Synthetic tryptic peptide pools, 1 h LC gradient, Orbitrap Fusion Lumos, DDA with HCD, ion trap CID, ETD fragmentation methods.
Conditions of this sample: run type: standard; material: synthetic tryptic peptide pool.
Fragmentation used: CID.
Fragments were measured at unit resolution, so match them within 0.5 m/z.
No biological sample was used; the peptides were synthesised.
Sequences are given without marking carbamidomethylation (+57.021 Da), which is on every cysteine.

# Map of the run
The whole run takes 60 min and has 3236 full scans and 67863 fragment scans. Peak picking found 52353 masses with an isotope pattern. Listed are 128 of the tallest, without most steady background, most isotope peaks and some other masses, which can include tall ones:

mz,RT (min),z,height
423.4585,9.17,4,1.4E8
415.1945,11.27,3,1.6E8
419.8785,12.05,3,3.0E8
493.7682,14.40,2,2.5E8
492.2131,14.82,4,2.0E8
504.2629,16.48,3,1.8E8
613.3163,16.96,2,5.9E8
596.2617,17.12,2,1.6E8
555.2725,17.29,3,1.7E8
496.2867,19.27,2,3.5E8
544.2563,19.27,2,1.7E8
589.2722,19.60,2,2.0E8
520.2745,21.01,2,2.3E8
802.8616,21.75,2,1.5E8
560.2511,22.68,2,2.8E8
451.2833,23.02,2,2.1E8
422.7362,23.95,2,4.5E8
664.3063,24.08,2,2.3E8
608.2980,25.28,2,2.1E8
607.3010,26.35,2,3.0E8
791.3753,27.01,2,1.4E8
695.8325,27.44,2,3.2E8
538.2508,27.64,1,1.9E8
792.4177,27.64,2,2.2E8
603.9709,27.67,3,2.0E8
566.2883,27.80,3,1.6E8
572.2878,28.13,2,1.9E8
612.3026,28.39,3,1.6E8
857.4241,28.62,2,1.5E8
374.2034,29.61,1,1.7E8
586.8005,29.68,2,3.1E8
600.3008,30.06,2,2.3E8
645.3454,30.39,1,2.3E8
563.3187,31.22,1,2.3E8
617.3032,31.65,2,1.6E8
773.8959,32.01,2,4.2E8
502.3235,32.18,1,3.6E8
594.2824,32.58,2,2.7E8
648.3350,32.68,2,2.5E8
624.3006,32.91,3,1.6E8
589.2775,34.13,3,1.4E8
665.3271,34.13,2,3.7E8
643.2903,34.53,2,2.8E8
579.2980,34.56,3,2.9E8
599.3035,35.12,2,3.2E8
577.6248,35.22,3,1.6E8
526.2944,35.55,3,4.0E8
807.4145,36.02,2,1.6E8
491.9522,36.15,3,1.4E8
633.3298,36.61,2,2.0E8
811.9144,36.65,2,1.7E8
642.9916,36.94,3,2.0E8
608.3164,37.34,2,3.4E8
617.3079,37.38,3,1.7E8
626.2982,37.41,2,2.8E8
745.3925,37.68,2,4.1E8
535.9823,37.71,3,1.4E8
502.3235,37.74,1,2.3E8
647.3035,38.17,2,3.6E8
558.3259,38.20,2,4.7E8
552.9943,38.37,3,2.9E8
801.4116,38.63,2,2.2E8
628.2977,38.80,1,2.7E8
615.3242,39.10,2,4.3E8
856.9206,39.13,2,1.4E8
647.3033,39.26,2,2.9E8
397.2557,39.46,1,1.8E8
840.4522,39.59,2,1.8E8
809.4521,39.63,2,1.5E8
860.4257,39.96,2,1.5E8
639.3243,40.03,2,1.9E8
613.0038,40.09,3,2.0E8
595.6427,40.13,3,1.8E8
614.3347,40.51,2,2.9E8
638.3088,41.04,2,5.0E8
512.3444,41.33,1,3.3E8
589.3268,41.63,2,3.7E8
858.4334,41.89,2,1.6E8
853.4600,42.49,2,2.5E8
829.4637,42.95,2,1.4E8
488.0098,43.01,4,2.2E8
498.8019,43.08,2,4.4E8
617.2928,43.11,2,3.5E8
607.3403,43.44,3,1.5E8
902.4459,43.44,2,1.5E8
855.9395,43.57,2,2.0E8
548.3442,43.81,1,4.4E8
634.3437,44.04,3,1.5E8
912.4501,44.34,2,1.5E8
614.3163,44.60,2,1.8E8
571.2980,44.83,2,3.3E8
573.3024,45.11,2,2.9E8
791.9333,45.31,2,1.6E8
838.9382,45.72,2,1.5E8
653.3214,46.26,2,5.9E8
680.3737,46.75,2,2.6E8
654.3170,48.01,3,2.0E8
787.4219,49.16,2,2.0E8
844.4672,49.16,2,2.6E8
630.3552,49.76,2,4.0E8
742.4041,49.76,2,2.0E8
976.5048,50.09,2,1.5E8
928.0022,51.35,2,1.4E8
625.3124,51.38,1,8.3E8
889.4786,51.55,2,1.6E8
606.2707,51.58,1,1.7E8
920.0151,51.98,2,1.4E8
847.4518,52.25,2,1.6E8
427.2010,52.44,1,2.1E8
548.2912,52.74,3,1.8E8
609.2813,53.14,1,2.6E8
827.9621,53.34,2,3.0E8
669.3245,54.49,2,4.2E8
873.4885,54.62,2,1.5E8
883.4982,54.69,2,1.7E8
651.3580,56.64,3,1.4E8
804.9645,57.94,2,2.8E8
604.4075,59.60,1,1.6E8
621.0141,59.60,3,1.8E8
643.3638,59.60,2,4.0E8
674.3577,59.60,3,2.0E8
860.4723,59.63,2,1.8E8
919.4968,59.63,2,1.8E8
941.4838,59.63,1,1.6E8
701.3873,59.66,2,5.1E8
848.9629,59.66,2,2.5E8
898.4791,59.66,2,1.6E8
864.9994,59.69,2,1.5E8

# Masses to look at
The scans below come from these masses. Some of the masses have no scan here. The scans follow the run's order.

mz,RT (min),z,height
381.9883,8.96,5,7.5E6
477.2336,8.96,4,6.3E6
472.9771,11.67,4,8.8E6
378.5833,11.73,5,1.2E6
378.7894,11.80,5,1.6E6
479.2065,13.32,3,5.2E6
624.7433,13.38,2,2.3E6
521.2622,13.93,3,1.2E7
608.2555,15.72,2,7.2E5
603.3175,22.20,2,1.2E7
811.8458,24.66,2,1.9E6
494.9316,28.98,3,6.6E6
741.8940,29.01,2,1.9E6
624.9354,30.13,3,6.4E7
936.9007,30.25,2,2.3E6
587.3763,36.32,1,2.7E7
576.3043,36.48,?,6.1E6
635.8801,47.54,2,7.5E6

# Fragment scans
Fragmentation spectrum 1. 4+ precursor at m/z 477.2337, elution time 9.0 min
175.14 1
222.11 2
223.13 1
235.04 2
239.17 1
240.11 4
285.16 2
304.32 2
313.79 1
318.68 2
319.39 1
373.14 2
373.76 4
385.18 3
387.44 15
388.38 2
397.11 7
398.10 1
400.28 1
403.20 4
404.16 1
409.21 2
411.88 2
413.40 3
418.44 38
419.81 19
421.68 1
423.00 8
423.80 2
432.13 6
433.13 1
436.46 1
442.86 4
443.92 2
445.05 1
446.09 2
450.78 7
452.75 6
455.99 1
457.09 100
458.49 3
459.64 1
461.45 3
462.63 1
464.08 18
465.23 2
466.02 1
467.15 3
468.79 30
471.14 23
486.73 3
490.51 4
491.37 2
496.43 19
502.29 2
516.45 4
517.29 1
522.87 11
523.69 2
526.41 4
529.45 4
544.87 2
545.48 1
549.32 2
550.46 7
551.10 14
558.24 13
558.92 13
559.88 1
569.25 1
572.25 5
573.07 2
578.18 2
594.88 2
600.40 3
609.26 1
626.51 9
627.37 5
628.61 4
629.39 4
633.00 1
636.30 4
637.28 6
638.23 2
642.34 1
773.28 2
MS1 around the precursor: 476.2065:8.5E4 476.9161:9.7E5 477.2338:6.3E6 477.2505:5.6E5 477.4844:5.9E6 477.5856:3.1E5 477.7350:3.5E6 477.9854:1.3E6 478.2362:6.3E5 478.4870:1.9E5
First choice: QKYPHHASAIM(ox)GHQER
Assignment confidence: firm, 99%
Fragment matches: 240.11 [b2-NH3], 387.44 [y6(2+) or b6-H2O(2+)], 418.44 [y11(3+)], 432.13 [y3], 433.13 [y3 M+1], 464.08 [y12(3+)], 496.43 [y13(3+)], 522.87 [y9(2+)], 551.10 [y4-H2O], 558.24 [y10(2+) or b10-H2O(2+)], 626.51 [y11(2+) or y5], 636.30 [b5-H2O], 637.28 [b5-NH3], 638.23 [b5-NH3 M+1]

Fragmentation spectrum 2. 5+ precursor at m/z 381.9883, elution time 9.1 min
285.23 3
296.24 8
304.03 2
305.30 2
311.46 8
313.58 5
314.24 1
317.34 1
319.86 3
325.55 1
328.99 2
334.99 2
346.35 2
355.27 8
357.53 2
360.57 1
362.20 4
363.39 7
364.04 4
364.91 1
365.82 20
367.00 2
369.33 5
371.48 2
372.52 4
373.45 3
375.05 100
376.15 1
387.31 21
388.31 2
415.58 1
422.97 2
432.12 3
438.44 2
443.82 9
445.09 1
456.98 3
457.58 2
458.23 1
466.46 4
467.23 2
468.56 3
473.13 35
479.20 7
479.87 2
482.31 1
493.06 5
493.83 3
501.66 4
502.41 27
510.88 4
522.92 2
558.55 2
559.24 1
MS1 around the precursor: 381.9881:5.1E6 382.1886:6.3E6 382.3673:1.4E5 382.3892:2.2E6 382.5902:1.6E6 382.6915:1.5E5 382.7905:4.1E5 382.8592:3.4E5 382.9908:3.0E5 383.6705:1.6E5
First choice: QKYPHHASAIM(ox)GHQER
Assignment confidence: firm, 99%
Fragment matches: 387.31 [y6(2+) or b6-H2O(2+)], 443.82 [y7(2+)]

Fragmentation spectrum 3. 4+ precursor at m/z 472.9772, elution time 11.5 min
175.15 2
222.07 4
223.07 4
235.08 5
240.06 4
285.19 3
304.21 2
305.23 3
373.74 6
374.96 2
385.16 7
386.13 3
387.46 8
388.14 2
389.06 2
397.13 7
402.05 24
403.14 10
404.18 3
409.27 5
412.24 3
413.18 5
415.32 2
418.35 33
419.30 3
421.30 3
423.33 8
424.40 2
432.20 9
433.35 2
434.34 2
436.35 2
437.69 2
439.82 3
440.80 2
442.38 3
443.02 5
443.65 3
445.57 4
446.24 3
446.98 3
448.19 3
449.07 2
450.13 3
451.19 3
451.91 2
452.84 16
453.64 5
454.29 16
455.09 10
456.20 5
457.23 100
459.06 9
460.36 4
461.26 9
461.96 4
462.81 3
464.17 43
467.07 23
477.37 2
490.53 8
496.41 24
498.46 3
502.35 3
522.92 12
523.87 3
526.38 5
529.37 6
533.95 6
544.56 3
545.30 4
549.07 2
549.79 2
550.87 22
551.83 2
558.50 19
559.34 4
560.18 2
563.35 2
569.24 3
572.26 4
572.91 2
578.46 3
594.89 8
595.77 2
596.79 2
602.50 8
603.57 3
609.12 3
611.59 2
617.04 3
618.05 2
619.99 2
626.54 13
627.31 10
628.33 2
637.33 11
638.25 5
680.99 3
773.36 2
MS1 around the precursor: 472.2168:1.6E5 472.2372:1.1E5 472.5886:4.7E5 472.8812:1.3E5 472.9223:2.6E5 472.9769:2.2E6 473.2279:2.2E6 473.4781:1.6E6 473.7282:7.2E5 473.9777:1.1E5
Relative to scan 1, the neutral mass is about 17.03 Da lighter. Recurring here: scan 1's y3, y9(2+), y11(3+), y12(3+) and y13(3+).
First choice: (pyro)-QKYPHHASAIM(ox)GHQER
Assignment confidence: firm, 99%
Fragment matches: 240.06 [b2], 304.21 [y2], 387.46 [y6(2+) or b6(2+)], 418.35 [y11(3+)], 423.33 [b7(2+)], 432.20 [y3], 433.35 [y3 M+1], 464.17 [y12(3+)], 467.07 [b8(2+)], 496.41 [y13(3+)], 522.92 [y9(2+)], 550.87 [y14(3+)], 558.50 [y10(2+)], 569.24 [y4], 626.54 [y5 or y11(2+)], 637.33 [b5], 638.25 [b5 M+1], 773.36 [y6]

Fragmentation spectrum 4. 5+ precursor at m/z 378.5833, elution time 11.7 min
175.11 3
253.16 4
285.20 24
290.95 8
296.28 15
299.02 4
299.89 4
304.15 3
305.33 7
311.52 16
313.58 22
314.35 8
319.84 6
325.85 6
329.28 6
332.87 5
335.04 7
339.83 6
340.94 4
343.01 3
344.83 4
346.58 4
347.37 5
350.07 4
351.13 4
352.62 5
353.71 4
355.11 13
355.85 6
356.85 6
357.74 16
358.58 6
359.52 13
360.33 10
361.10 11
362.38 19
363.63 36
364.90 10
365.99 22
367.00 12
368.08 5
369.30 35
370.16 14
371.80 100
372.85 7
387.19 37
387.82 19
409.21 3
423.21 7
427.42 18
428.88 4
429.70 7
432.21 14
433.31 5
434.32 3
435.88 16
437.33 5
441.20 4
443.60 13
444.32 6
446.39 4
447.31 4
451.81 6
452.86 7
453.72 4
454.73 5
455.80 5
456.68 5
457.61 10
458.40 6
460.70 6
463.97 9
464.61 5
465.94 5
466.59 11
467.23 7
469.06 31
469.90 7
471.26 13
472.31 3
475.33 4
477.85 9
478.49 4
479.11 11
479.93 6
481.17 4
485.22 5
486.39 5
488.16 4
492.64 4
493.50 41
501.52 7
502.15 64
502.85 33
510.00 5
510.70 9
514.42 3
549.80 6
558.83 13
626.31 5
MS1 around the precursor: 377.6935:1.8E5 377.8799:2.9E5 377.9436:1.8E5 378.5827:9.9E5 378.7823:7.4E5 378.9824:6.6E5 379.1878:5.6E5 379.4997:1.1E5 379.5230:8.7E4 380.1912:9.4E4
The same neutral mass as scan 3, in a different charge state and at about the same time. Recurring here: scan 3's b8(2+), y2 and y3.
First choice: (pyro)-QKYPHHASAIM(ox)GHQER
Assignment confidence: firm, 99%
Fragment matches: 175.11 [y1], 285.20 [y4(2+)], 304.15 [y2], 387.19 [y6(2+)], 432.21 [y3], 433.31 [y3 M+1], 466.59 [b8(2+)], 479.11 [y8(2+)], 502.15 [b9(2+)], 626.31 [y5]

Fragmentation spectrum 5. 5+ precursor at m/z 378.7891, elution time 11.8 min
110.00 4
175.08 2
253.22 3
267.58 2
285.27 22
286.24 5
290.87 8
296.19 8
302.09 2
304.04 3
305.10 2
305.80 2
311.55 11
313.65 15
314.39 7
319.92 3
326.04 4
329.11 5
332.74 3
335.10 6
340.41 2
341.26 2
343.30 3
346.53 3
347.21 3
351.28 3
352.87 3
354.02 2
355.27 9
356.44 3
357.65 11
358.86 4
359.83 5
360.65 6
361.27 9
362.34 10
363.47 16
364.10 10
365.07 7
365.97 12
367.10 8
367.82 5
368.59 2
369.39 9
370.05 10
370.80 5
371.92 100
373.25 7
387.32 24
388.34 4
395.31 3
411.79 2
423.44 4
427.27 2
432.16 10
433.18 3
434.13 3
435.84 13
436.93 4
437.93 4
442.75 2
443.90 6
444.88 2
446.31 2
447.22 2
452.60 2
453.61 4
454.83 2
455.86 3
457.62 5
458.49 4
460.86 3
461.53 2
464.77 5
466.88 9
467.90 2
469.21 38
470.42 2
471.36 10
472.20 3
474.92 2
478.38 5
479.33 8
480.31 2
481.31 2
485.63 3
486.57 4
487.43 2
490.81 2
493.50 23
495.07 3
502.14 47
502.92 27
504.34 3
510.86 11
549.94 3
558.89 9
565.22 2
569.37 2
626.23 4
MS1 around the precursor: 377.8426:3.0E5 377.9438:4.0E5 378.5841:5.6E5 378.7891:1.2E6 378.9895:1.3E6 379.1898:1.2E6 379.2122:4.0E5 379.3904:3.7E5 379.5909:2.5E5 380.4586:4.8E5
Compared with scan 4, the neutral mass is about 1.03 Da heavier. Shared peaks include that scan's y1, y3 and y4(2+).
First choice: QKYPHHASAIMGHQER
Assignment confidence: firm, 98%
Fragment matches: 175.08 [y1], 285.27 [y4(2+)], 313.65 [y5(2+)], 432.16 [y3], 433.18 [y3 M+1], 471.36 [y8(2+)], 502.14 [b9-H2O(2+) or b9-NH3(2+)], 510.86 [b9(2+)], 569.37 [y4]

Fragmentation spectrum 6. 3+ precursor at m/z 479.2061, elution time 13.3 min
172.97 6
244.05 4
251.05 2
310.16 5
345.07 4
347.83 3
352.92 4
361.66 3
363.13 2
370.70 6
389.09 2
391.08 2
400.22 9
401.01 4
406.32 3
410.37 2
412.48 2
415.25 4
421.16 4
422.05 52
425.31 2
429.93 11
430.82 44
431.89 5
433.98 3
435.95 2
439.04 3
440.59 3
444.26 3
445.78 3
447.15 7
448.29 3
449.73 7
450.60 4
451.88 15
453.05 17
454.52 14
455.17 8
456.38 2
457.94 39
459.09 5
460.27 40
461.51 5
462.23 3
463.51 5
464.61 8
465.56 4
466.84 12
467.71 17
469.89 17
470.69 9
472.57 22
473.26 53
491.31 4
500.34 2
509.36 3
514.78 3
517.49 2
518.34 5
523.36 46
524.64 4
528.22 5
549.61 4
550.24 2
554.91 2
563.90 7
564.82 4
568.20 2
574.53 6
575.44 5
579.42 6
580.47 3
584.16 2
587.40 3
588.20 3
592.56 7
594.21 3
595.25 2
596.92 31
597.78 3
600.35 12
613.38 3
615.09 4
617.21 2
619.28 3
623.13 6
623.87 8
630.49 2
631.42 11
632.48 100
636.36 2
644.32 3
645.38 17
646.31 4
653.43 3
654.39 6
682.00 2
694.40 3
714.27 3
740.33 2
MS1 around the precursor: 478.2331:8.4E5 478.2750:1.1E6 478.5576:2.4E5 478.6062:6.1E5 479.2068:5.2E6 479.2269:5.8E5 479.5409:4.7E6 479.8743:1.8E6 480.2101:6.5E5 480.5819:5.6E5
First choice: GDAFHGEQM(ox)HYK
Assignment confidence: firm, 99%
Fragment matches: 172.97 [b2], 244.05 [b3], 310.16 [y2], 391.08 [b4], 422.05 [b8(2+) or y10(3+)], 430.82 [b11(3+)], 447.15 [y3], 448.29 [y3 M+1], 454.52 [y7(2+) or y11-H2O(3+)], 460.27 [y11(3+)], 473.26 [precursor-H2O(3+)], 523.36 [y8(2+)], 528.22 [b5], 594.21 [y4], 596.92 [y9(2+)], 632.48 [y10(2+)], 645.38 [b11(2+)], 714.27 [b7]

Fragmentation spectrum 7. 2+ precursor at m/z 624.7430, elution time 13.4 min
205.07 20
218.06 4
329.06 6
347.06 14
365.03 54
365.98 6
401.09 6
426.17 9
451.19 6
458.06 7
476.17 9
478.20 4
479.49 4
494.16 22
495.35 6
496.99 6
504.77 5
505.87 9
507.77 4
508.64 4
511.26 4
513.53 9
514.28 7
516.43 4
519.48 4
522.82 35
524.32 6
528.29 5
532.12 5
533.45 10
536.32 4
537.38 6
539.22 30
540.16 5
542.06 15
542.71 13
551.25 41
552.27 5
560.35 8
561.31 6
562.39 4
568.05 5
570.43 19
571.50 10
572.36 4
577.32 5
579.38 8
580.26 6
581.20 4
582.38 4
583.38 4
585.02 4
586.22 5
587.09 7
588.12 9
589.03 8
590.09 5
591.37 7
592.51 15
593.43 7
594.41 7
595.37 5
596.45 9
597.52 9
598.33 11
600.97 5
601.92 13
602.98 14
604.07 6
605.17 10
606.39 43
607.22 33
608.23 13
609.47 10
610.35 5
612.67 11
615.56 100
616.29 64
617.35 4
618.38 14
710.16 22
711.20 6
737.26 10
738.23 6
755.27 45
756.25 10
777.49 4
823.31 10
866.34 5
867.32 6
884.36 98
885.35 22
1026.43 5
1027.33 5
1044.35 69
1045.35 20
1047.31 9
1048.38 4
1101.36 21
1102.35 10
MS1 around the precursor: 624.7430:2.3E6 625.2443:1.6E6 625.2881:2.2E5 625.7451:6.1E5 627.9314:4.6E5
First choice: SNSHLSEECGE
Assignment confidence: firm, 99%
Fragment matches: 205.07 [y2], 347.06 [y3-H2O], 365.03 [y3], 365.98 [y3 M+1], 426.17 [b4], 476.17 [y4-H2O], 494.16 [y4], 495.35 [y4 M+1], 511.26 [a5], 522.82 [b9(2+)], 539.22 [b5], 540.16 [b5 M+1], 551.25 [b10(2+)], 605.17 [y5-H2O], 615.56 [precursor-H2O(2+)], 710.16 [y6], 711.20 [y6 M+1], 737.26 [b7-H2O], 755.27 [b7], 756.25 [b7 M+1], 823.31 [y7], 866.34 [b8-H2O], 867.32 [b8-NH3], 884.36 [b8], 885.35 [b8 M+1], 1026.43 [b9-H2O], 1027.33 [b9-NH3], 1044.35 [b9], 1045.35 [b9 M+1], 1047.31 [y9], 1048.38 [y9 M+1], 1101.36 [b10], 1102.35 [b10 M+1]

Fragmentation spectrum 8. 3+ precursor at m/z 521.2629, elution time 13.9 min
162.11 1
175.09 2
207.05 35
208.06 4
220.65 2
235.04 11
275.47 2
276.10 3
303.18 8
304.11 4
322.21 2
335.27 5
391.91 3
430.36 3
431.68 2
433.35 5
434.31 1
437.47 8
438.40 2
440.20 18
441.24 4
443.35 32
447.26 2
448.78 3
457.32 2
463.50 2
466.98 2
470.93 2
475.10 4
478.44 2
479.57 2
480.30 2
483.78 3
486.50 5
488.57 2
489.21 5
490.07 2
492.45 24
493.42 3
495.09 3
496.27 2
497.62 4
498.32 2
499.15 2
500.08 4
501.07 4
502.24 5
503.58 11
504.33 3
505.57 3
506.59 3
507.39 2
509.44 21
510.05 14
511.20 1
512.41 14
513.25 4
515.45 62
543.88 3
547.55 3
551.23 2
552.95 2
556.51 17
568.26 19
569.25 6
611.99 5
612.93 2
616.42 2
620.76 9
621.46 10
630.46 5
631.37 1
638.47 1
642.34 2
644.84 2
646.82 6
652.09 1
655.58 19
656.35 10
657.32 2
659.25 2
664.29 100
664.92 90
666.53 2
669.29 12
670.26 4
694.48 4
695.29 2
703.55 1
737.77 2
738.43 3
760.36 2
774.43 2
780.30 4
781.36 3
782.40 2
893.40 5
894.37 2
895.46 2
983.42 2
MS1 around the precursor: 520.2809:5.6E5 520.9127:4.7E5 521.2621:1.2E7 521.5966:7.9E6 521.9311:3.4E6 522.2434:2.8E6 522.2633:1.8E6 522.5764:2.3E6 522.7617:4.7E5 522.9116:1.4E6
First choice: SFSEKSNLTQHQR
Assignment confidence: firm, 99%
Fragment matches: 207.05 [a2], 235.04 [b2], 303.18 [y2], 322.21 [b3], 440.20 [y3], 441.24 [y3 M+1], 443.35 [y11(3+)], 448.78 [y7(2+)], 492.45 [y8(2+) or y12(3+)], 515.45 [precursor-H2O(3+)], 556.51 [y9(2+)], 568.26 [y4], 569.25 [y4 M+1], 620.76 [y10(2+)], 630.46 [b11(2+)], 664.29 [y11(2+)], 669.29 [y5], 670.26 [y5 M+1], 694.48 [b12(2+)], 780.30 [b7], 781.36 [b7 M+1], 893.40 [b8], 894.37 [b8 M+1]

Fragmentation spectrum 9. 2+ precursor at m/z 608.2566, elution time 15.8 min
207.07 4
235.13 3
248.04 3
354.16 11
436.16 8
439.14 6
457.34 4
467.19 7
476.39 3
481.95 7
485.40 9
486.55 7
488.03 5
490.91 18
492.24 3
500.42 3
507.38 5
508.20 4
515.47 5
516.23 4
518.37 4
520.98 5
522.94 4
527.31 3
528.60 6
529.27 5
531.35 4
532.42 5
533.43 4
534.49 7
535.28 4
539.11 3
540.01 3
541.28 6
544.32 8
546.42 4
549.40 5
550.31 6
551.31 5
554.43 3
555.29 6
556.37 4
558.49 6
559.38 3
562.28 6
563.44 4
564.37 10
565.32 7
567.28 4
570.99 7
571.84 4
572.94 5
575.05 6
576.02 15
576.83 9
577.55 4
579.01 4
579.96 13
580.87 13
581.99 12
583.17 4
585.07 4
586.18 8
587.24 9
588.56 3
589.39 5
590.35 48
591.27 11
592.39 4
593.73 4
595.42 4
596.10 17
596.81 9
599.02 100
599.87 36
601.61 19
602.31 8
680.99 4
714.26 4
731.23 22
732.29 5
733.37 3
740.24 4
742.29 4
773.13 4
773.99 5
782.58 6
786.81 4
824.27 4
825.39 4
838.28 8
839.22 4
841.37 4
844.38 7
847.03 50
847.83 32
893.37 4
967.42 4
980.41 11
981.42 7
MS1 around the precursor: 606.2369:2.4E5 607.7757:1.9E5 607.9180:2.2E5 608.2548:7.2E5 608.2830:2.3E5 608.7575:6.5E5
First choice: ENQIDQNSMH
Assignment confidence: good, 95%
Fragment matches: 354.16 [b3-H2O], 467.19 [b4-H2O], 485.40 [b4], 488.03 [y4], 599.02 [precursor-H2O(2+)], 731.23 [y6], 732.29 [y6 M+1], 824.27 [b7-H2O], 844.38 [y7]

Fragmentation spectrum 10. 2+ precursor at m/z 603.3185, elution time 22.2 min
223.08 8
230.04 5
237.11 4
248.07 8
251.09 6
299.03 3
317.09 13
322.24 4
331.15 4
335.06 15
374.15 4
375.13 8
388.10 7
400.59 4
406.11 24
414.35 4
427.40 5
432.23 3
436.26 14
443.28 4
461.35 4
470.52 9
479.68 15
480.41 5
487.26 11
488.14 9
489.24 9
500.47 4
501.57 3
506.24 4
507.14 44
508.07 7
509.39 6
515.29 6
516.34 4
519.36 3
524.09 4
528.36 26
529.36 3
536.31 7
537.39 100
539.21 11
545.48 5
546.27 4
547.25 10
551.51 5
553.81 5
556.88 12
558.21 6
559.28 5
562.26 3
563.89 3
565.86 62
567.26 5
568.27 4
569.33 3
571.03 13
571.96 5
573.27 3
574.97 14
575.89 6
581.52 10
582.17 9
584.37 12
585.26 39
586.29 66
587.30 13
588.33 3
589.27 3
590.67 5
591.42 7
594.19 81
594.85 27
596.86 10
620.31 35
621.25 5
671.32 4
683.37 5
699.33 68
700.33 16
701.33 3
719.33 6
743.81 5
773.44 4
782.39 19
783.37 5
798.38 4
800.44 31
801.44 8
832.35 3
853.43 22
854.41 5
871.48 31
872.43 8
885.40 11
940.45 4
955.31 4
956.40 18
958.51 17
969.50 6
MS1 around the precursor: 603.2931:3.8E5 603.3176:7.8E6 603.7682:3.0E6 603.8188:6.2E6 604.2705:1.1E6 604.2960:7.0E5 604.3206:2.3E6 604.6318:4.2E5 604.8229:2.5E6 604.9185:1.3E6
First choice: VHHLVLTASDGG
Assignment confidence: firm, 99%
Fragment matches: 230.04 [y3-H2O], 237.11 [b2], 248.07 [y3], 317.09 [y4-H2O], 335.06 [y4], 374.15 [b3], 388.10 [y5-H2O], 406.11 [y5], 436.26 [b8(2+)], 487.26 [b4], 507.14 [y6], 508.07 [y6 M+1], 537.39 [b10(2+)], 565.86 [b11(2+)], 586.29 [b5], 587.30 [b5 M+1], 594.19 [precursor-H2O(2+)], 620.31 [y7], 621.25 [y7 M+1], 699.33 [b6], 700.33 [b6 M+1], 719.33 [y8], 782.39 [b7-H2O], 783.37 [b7-H2O M+1], 800.44 [b7], 801.44 [b7 M+1], 832.35 [y9], 853.43 [b8-H2O], 854.41 [b8-H2O M+1], 871.48 [b8], 872.43 [b8 M+1], 940.45 [b9-H2O], 958.51 [b9], 969.50 [y10]

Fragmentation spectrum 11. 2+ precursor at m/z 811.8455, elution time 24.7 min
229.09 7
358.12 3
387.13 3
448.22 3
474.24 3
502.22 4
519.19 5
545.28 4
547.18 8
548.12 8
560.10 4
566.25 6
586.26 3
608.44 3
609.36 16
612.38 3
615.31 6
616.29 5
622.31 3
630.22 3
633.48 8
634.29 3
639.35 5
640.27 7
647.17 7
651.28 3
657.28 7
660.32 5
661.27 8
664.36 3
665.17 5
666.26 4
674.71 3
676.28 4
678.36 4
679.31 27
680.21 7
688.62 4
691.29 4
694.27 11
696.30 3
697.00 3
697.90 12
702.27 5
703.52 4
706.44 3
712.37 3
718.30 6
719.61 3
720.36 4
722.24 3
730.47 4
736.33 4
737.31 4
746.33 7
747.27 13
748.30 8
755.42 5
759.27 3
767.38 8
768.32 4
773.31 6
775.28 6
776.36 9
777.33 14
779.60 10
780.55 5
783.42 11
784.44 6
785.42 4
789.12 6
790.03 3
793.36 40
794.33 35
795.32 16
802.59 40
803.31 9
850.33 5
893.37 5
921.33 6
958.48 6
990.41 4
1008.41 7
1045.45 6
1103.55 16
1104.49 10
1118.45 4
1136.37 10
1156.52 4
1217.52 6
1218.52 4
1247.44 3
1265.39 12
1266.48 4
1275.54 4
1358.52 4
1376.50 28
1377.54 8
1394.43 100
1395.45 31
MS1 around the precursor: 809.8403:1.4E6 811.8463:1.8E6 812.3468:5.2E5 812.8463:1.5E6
First choice: ESMDDSGKASQEEPL
Assignment confidence: firm, 99%
Fragment matches: 229.09 [y2], 358.12 [y3], 560.10 [b5-H2O], 615.31 [y5], 633.48 [b12(2+)], 647.17 [b6-H2O], 665.17 [b6], 697.90 [b13(2+)], 702.27 [y6], 722.24 [b7], 747.27 [y14(2+)], 773.31 [y7], 802.59 [precursor-H2O(2+)], 850.33 [b8], 921.33 [b9], 958.48 [y9], 990.41 [b10-H2O], 1008.41 [b10], 1045.45 [y10], 1118.45 [b11-H2O], 1136.37 [b11], 1247.44 [b12-H2O], 1265.39 [b12], 1266.48 [b12 M+1], 1275.54 [y12], 1376.50 [b13-H2O], 1377.54 [b13-H2O M+1], 1394.43 [b13], 1395.45 [b13 M+1]

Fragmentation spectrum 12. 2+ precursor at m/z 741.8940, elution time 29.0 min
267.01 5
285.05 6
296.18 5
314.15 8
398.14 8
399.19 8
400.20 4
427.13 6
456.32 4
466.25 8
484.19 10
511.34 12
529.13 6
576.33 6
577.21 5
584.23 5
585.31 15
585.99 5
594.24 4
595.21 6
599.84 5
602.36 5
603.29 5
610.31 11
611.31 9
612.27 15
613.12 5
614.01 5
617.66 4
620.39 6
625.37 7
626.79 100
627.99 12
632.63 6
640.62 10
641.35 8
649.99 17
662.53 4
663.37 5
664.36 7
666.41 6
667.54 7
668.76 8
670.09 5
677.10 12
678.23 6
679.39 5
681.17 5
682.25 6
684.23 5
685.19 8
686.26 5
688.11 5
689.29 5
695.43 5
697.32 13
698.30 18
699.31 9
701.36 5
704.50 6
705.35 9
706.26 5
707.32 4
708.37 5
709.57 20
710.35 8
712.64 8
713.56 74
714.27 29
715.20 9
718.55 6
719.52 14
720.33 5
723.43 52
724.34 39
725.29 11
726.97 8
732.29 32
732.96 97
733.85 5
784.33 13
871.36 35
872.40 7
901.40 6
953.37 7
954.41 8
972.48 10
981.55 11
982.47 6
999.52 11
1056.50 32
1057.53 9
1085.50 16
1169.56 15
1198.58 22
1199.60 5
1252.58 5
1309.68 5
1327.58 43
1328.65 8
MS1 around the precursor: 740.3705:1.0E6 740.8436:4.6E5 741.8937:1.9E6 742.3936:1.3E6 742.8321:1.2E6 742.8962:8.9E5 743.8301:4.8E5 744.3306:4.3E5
First choice: SPELGKSSSVLLEH
Assignment confidence: firm, 99%
Fragment matches: 267.01 [y2-H2O], 285.05 [y2], 296.18 [b3-H2O], 314.15 [b3], 398.14 [y3], 427.13 [b4], 466.25 [b5-H2O], 484.19 [b5], 511.34 [y4], 584.23 [a6], 585.31 [y11(2+)], 594.24 [b6-H2O], 595.21 [b6-NH3], 610.31 [y5], 612.27 [b6], 613.12 [b6 M+1], 649.99 [y12(2+)], 682.25 [b7-NH3], 697.32 [y6], 698.30 [y13(2+)], 699.31 [b7], 732.96 [precursor-H2O(2+)], 784.33 [y7], 871.36 [y8], 872.40 [y8 M+1], 954.41 [b10-H2O], 972.48 [b10], 981.55 [y9-H2O], 999.52 [y9], 1056.50 [y10], 1057.53 [y10 M+1], 1085.50 [b11], 1169.56 [y11], 1198.58 [b12], 1199.60 [b12 M+1], 1309.68 [b13-H2O], 1327.58 [b13], 1328.65 [b13 M+1]

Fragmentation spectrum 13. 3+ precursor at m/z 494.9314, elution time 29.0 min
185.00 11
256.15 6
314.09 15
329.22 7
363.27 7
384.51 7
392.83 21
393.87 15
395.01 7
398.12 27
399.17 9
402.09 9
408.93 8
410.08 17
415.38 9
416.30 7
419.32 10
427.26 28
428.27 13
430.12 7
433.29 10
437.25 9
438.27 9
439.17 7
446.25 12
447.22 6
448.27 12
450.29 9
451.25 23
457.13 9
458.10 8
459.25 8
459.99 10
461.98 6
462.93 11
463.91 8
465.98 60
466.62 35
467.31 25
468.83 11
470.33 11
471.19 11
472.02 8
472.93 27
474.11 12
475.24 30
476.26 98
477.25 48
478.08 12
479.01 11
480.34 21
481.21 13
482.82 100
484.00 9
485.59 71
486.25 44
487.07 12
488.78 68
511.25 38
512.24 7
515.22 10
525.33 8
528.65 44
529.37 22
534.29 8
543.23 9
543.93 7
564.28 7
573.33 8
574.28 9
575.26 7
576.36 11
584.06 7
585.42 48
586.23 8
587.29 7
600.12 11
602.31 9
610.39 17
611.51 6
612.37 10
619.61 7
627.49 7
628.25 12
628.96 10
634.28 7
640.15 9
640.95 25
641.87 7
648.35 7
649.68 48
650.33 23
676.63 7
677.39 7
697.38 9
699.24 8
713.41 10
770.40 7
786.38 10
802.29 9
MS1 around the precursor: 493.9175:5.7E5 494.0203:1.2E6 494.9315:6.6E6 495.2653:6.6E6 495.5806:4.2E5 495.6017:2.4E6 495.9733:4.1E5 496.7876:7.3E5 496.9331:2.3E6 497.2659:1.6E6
The same neutral mass as scan 12, in a different charge state and at about the same time. The peaks in common include scan 12's b6, b7, y3, y4, y5, y6, y11(2+) and y12(2+).
First choice: SPELGKSSSVLLEH
Assignment confidence: firm, 99%
Fragment matches: 185.00 [b2], 314.09 [b3], 392.83 [y7(2+)], 398.12 [y3], 399.17 [y3 M+1], 427.26 [b4], 437.25 [b9(2+)], 465.98 [y13(3+)], 511.25 [y4], 512.24 [y4 M+1], 528.65 [y10(2+)], 543.23 [b11(2+)], 585.42 [y11(2+)], 600.12 [b12(2+)], 610.39 [y5], 611.51 [y5 M+1], 612.37 [b6], 649.68 [y12(2+)], 697.38 [y6], 699.24 [b7], 786.38 [b8]

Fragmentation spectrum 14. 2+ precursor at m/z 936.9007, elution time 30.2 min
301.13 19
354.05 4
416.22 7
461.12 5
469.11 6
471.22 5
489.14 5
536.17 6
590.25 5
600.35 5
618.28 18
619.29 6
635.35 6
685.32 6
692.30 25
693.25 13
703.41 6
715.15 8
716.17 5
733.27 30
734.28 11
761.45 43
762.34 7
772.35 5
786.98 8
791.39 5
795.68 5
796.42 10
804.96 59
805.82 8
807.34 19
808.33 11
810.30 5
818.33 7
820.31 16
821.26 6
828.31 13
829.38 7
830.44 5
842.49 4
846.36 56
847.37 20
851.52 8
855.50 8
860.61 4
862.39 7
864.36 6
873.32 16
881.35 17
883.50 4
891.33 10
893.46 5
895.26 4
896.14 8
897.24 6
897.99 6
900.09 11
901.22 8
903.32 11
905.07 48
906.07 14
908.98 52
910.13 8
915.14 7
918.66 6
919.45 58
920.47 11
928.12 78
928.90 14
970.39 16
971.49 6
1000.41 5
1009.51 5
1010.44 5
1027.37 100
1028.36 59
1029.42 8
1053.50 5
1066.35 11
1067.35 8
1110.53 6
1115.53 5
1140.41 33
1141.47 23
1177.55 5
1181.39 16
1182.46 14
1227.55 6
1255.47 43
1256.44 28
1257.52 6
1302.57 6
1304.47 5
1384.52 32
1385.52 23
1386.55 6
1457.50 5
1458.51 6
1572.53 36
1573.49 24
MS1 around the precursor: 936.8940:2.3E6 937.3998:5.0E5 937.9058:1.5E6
First choice: YTSHEDIGYDFEDGPK
Assignment confidence: firm, 99%
Fragment matches: 301.13 [y3], 416.22 [y4], 461.12 [a4], 471.22 [b4-H2O], 489.14 [b4], 590.25 [a5], 618.28 [b5], 619.29 [b5 M+1], 692.30 [y6], 693.25 [y6 M+1], 715.15 [b6-H2O], 733.27 [b6], 734.28 [b6 M+1], 761.45 [y13(2+)], 804.96 [y14(2+)], 807.34 [y7], 808.33 [y7 M+1], 818.33 [a7], 828.31 [b7-H2O], 829.38 [b7-H2O M+1], 846.36 [b7], 847.37 [b7 M+1], 855.50 [y15(2+)], 903.32 [b8], 928.12 [precursor-H2O(2+)], 970.39 [y8], 971.49 [y8 M+1], 1010.44 [y9-NH3], 1027.37 [y9], 1028.36 [y9 M+1], 1066.35 [b9], 1067.35 [b9 M+1], 1140.41 [y10], 1141.47 [y10 M+1], 1181.39 [b10], 1182.46 [b10 M+1], 1255.47 [y11], 1256.44 [y11 M+1], 1384.52 [y12], 1385.52 [y12 M+1], 1457.50 [b12], 1572.53 [b13], 1573.49 [b13 M+1]

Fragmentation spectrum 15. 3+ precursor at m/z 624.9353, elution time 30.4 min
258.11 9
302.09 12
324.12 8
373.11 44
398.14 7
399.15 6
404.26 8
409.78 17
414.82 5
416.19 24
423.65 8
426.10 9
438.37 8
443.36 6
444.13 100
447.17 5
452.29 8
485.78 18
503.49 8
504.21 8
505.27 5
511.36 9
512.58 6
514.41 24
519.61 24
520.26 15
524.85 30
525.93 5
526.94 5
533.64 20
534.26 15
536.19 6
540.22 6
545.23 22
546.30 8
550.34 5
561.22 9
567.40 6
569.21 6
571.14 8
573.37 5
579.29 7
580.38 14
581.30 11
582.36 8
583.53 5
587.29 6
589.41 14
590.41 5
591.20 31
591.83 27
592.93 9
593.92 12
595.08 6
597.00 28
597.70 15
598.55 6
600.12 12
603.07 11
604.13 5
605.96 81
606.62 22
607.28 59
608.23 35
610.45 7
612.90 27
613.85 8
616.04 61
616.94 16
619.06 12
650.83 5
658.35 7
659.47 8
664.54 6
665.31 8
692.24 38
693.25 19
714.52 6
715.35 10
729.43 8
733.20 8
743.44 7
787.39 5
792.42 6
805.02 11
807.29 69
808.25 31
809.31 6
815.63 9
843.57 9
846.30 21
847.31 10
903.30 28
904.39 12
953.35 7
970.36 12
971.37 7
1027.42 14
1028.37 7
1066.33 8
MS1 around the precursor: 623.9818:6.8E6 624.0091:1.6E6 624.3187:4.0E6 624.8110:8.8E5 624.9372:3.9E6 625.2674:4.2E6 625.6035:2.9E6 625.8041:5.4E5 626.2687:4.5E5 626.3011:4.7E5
Same neutral mass as scan 14, at another charge and at about the same time. Shared peaks include scan 14's b8, b9, y4, y6, y7, y8, y9 and y14(2+).
First choice: YTSHEDIGYDFEDGPK
Assignment confidence: firm, 99%
Fragment matches: 324.12 [a3], 398.14 [y4-H2O], 404.26 [y7(2+)], 416.19 [y4], 423.65 [b7(2+)], 452.29 [b8(2+)], 485.78 [y8(2+)], 514.41 [y9(2+)], 524.85 [b9-H2O(2+)], 533.64 [b9(2+)], 545.23 [y5], 546.30 [y5 M+1], 591.20 [b10(2+)], 692.24 [y6], 693.25 [y6 M+1], 729.43 [b12(2+)], 733.20 [b6], 805.02 [y14(2+)], 807.29 [y7], 808.25 [y7 M+1], 846.30 [b7], 847.31 [b7 M+1], 903.30 [b8], 904.39 [b8 M+1], 953.35 [y8-NH3], 970.36 [y8], 971.37 [y8 M+1], 1027.42 [y9], 1028.37 [y9 M+1], 1066.33 [b9]

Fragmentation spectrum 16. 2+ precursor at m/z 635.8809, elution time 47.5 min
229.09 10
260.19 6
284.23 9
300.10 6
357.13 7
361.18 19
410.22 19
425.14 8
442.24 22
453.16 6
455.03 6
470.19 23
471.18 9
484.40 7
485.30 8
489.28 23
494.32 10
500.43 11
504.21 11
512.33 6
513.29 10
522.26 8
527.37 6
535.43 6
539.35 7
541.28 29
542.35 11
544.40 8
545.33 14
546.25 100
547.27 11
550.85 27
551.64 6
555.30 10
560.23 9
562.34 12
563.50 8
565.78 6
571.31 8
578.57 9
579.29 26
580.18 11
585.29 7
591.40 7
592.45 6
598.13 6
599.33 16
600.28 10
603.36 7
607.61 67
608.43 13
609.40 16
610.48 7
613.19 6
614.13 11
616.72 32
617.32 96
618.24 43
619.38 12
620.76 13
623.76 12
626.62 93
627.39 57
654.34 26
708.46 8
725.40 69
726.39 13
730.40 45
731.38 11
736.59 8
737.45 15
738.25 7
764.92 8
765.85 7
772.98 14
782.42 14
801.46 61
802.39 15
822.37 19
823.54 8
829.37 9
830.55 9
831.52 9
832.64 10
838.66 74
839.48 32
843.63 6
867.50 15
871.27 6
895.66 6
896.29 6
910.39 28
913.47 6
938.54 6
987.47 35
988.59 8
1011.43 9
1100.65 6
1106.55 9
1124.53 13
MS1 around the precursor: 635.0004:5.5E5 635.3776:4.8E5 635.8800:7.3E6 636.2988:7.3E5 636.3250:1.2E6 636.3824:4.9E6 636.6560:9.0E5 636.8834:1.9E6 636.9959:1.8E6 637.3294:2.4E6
First choice: VALWALAGQTLK
Assignment confidence: firm, 99%
Fragment matches: 260.19 [y2], 284.23 [b3], 361.18 [y3], 442.24 [a4], 470.19 [b4], 471.18 [b4 M+1], 489.28 [y4], 494.32 [y9(2+)], 513.29 [a5], 541.28 [b5], 542.35 [b5 M+1], 546.25 [y5], 547.27 [y5 M+1], 550.85 [y10(2+)], 599.33 [y6-H2O], 617.32 [y6], 618.24 [y6 M+1], 626.62 [precursor-H2O(2+)], 654.34 [b6], 725.40 [b7], 726.39 [b7 M+1], 730.40 [y7], 731.38 [y7 M+1], 782.42 [b8], 801.46 [y8], 802.39 [y8 M+1], 910.39 [b9], 987.47 [y9], 988.59 [y9 M+1], 1011.43 [b10], 1100.65 [y10], 1106.55 [b11-H2O], 1124.53 [b11]

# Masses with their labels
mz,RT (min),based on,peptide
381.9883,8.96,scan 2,QKYPHHASAIM(ox)GHQER
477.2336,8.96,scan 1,QKYPHHASAIM(ox)GHQER
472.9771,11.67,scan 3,(pyro)-QKYPHHASAIM(ox)GHQER
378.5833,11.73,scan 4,(pyro)-QKYPHHASAIM(ox)GHQER
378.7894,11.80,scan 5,QKYPHHASAIMGHQER
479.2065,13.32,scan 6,GDAFHGEQM(ox)HYK
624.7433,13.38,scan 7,SNSHLSEECGE
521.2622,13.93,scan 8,SFSEKSNLTQHQR
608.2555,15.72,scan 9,ENQIDQNSMH
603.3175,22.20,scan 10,VHHLVLTASDGG
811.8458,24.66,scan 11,ESMDDSGKASQEEPL
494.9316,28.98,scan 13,SPELGKSSSVLLEH
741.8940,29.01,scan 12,SPELGKSSSVLLEH
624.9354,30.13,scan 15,YTSHEDIGYDFEDGPK
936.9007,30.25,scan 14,YTSHEDIGYDFEDGPK
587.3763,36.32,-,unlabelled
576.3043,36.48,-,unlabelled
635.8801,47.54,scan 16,VALWALAGQTLK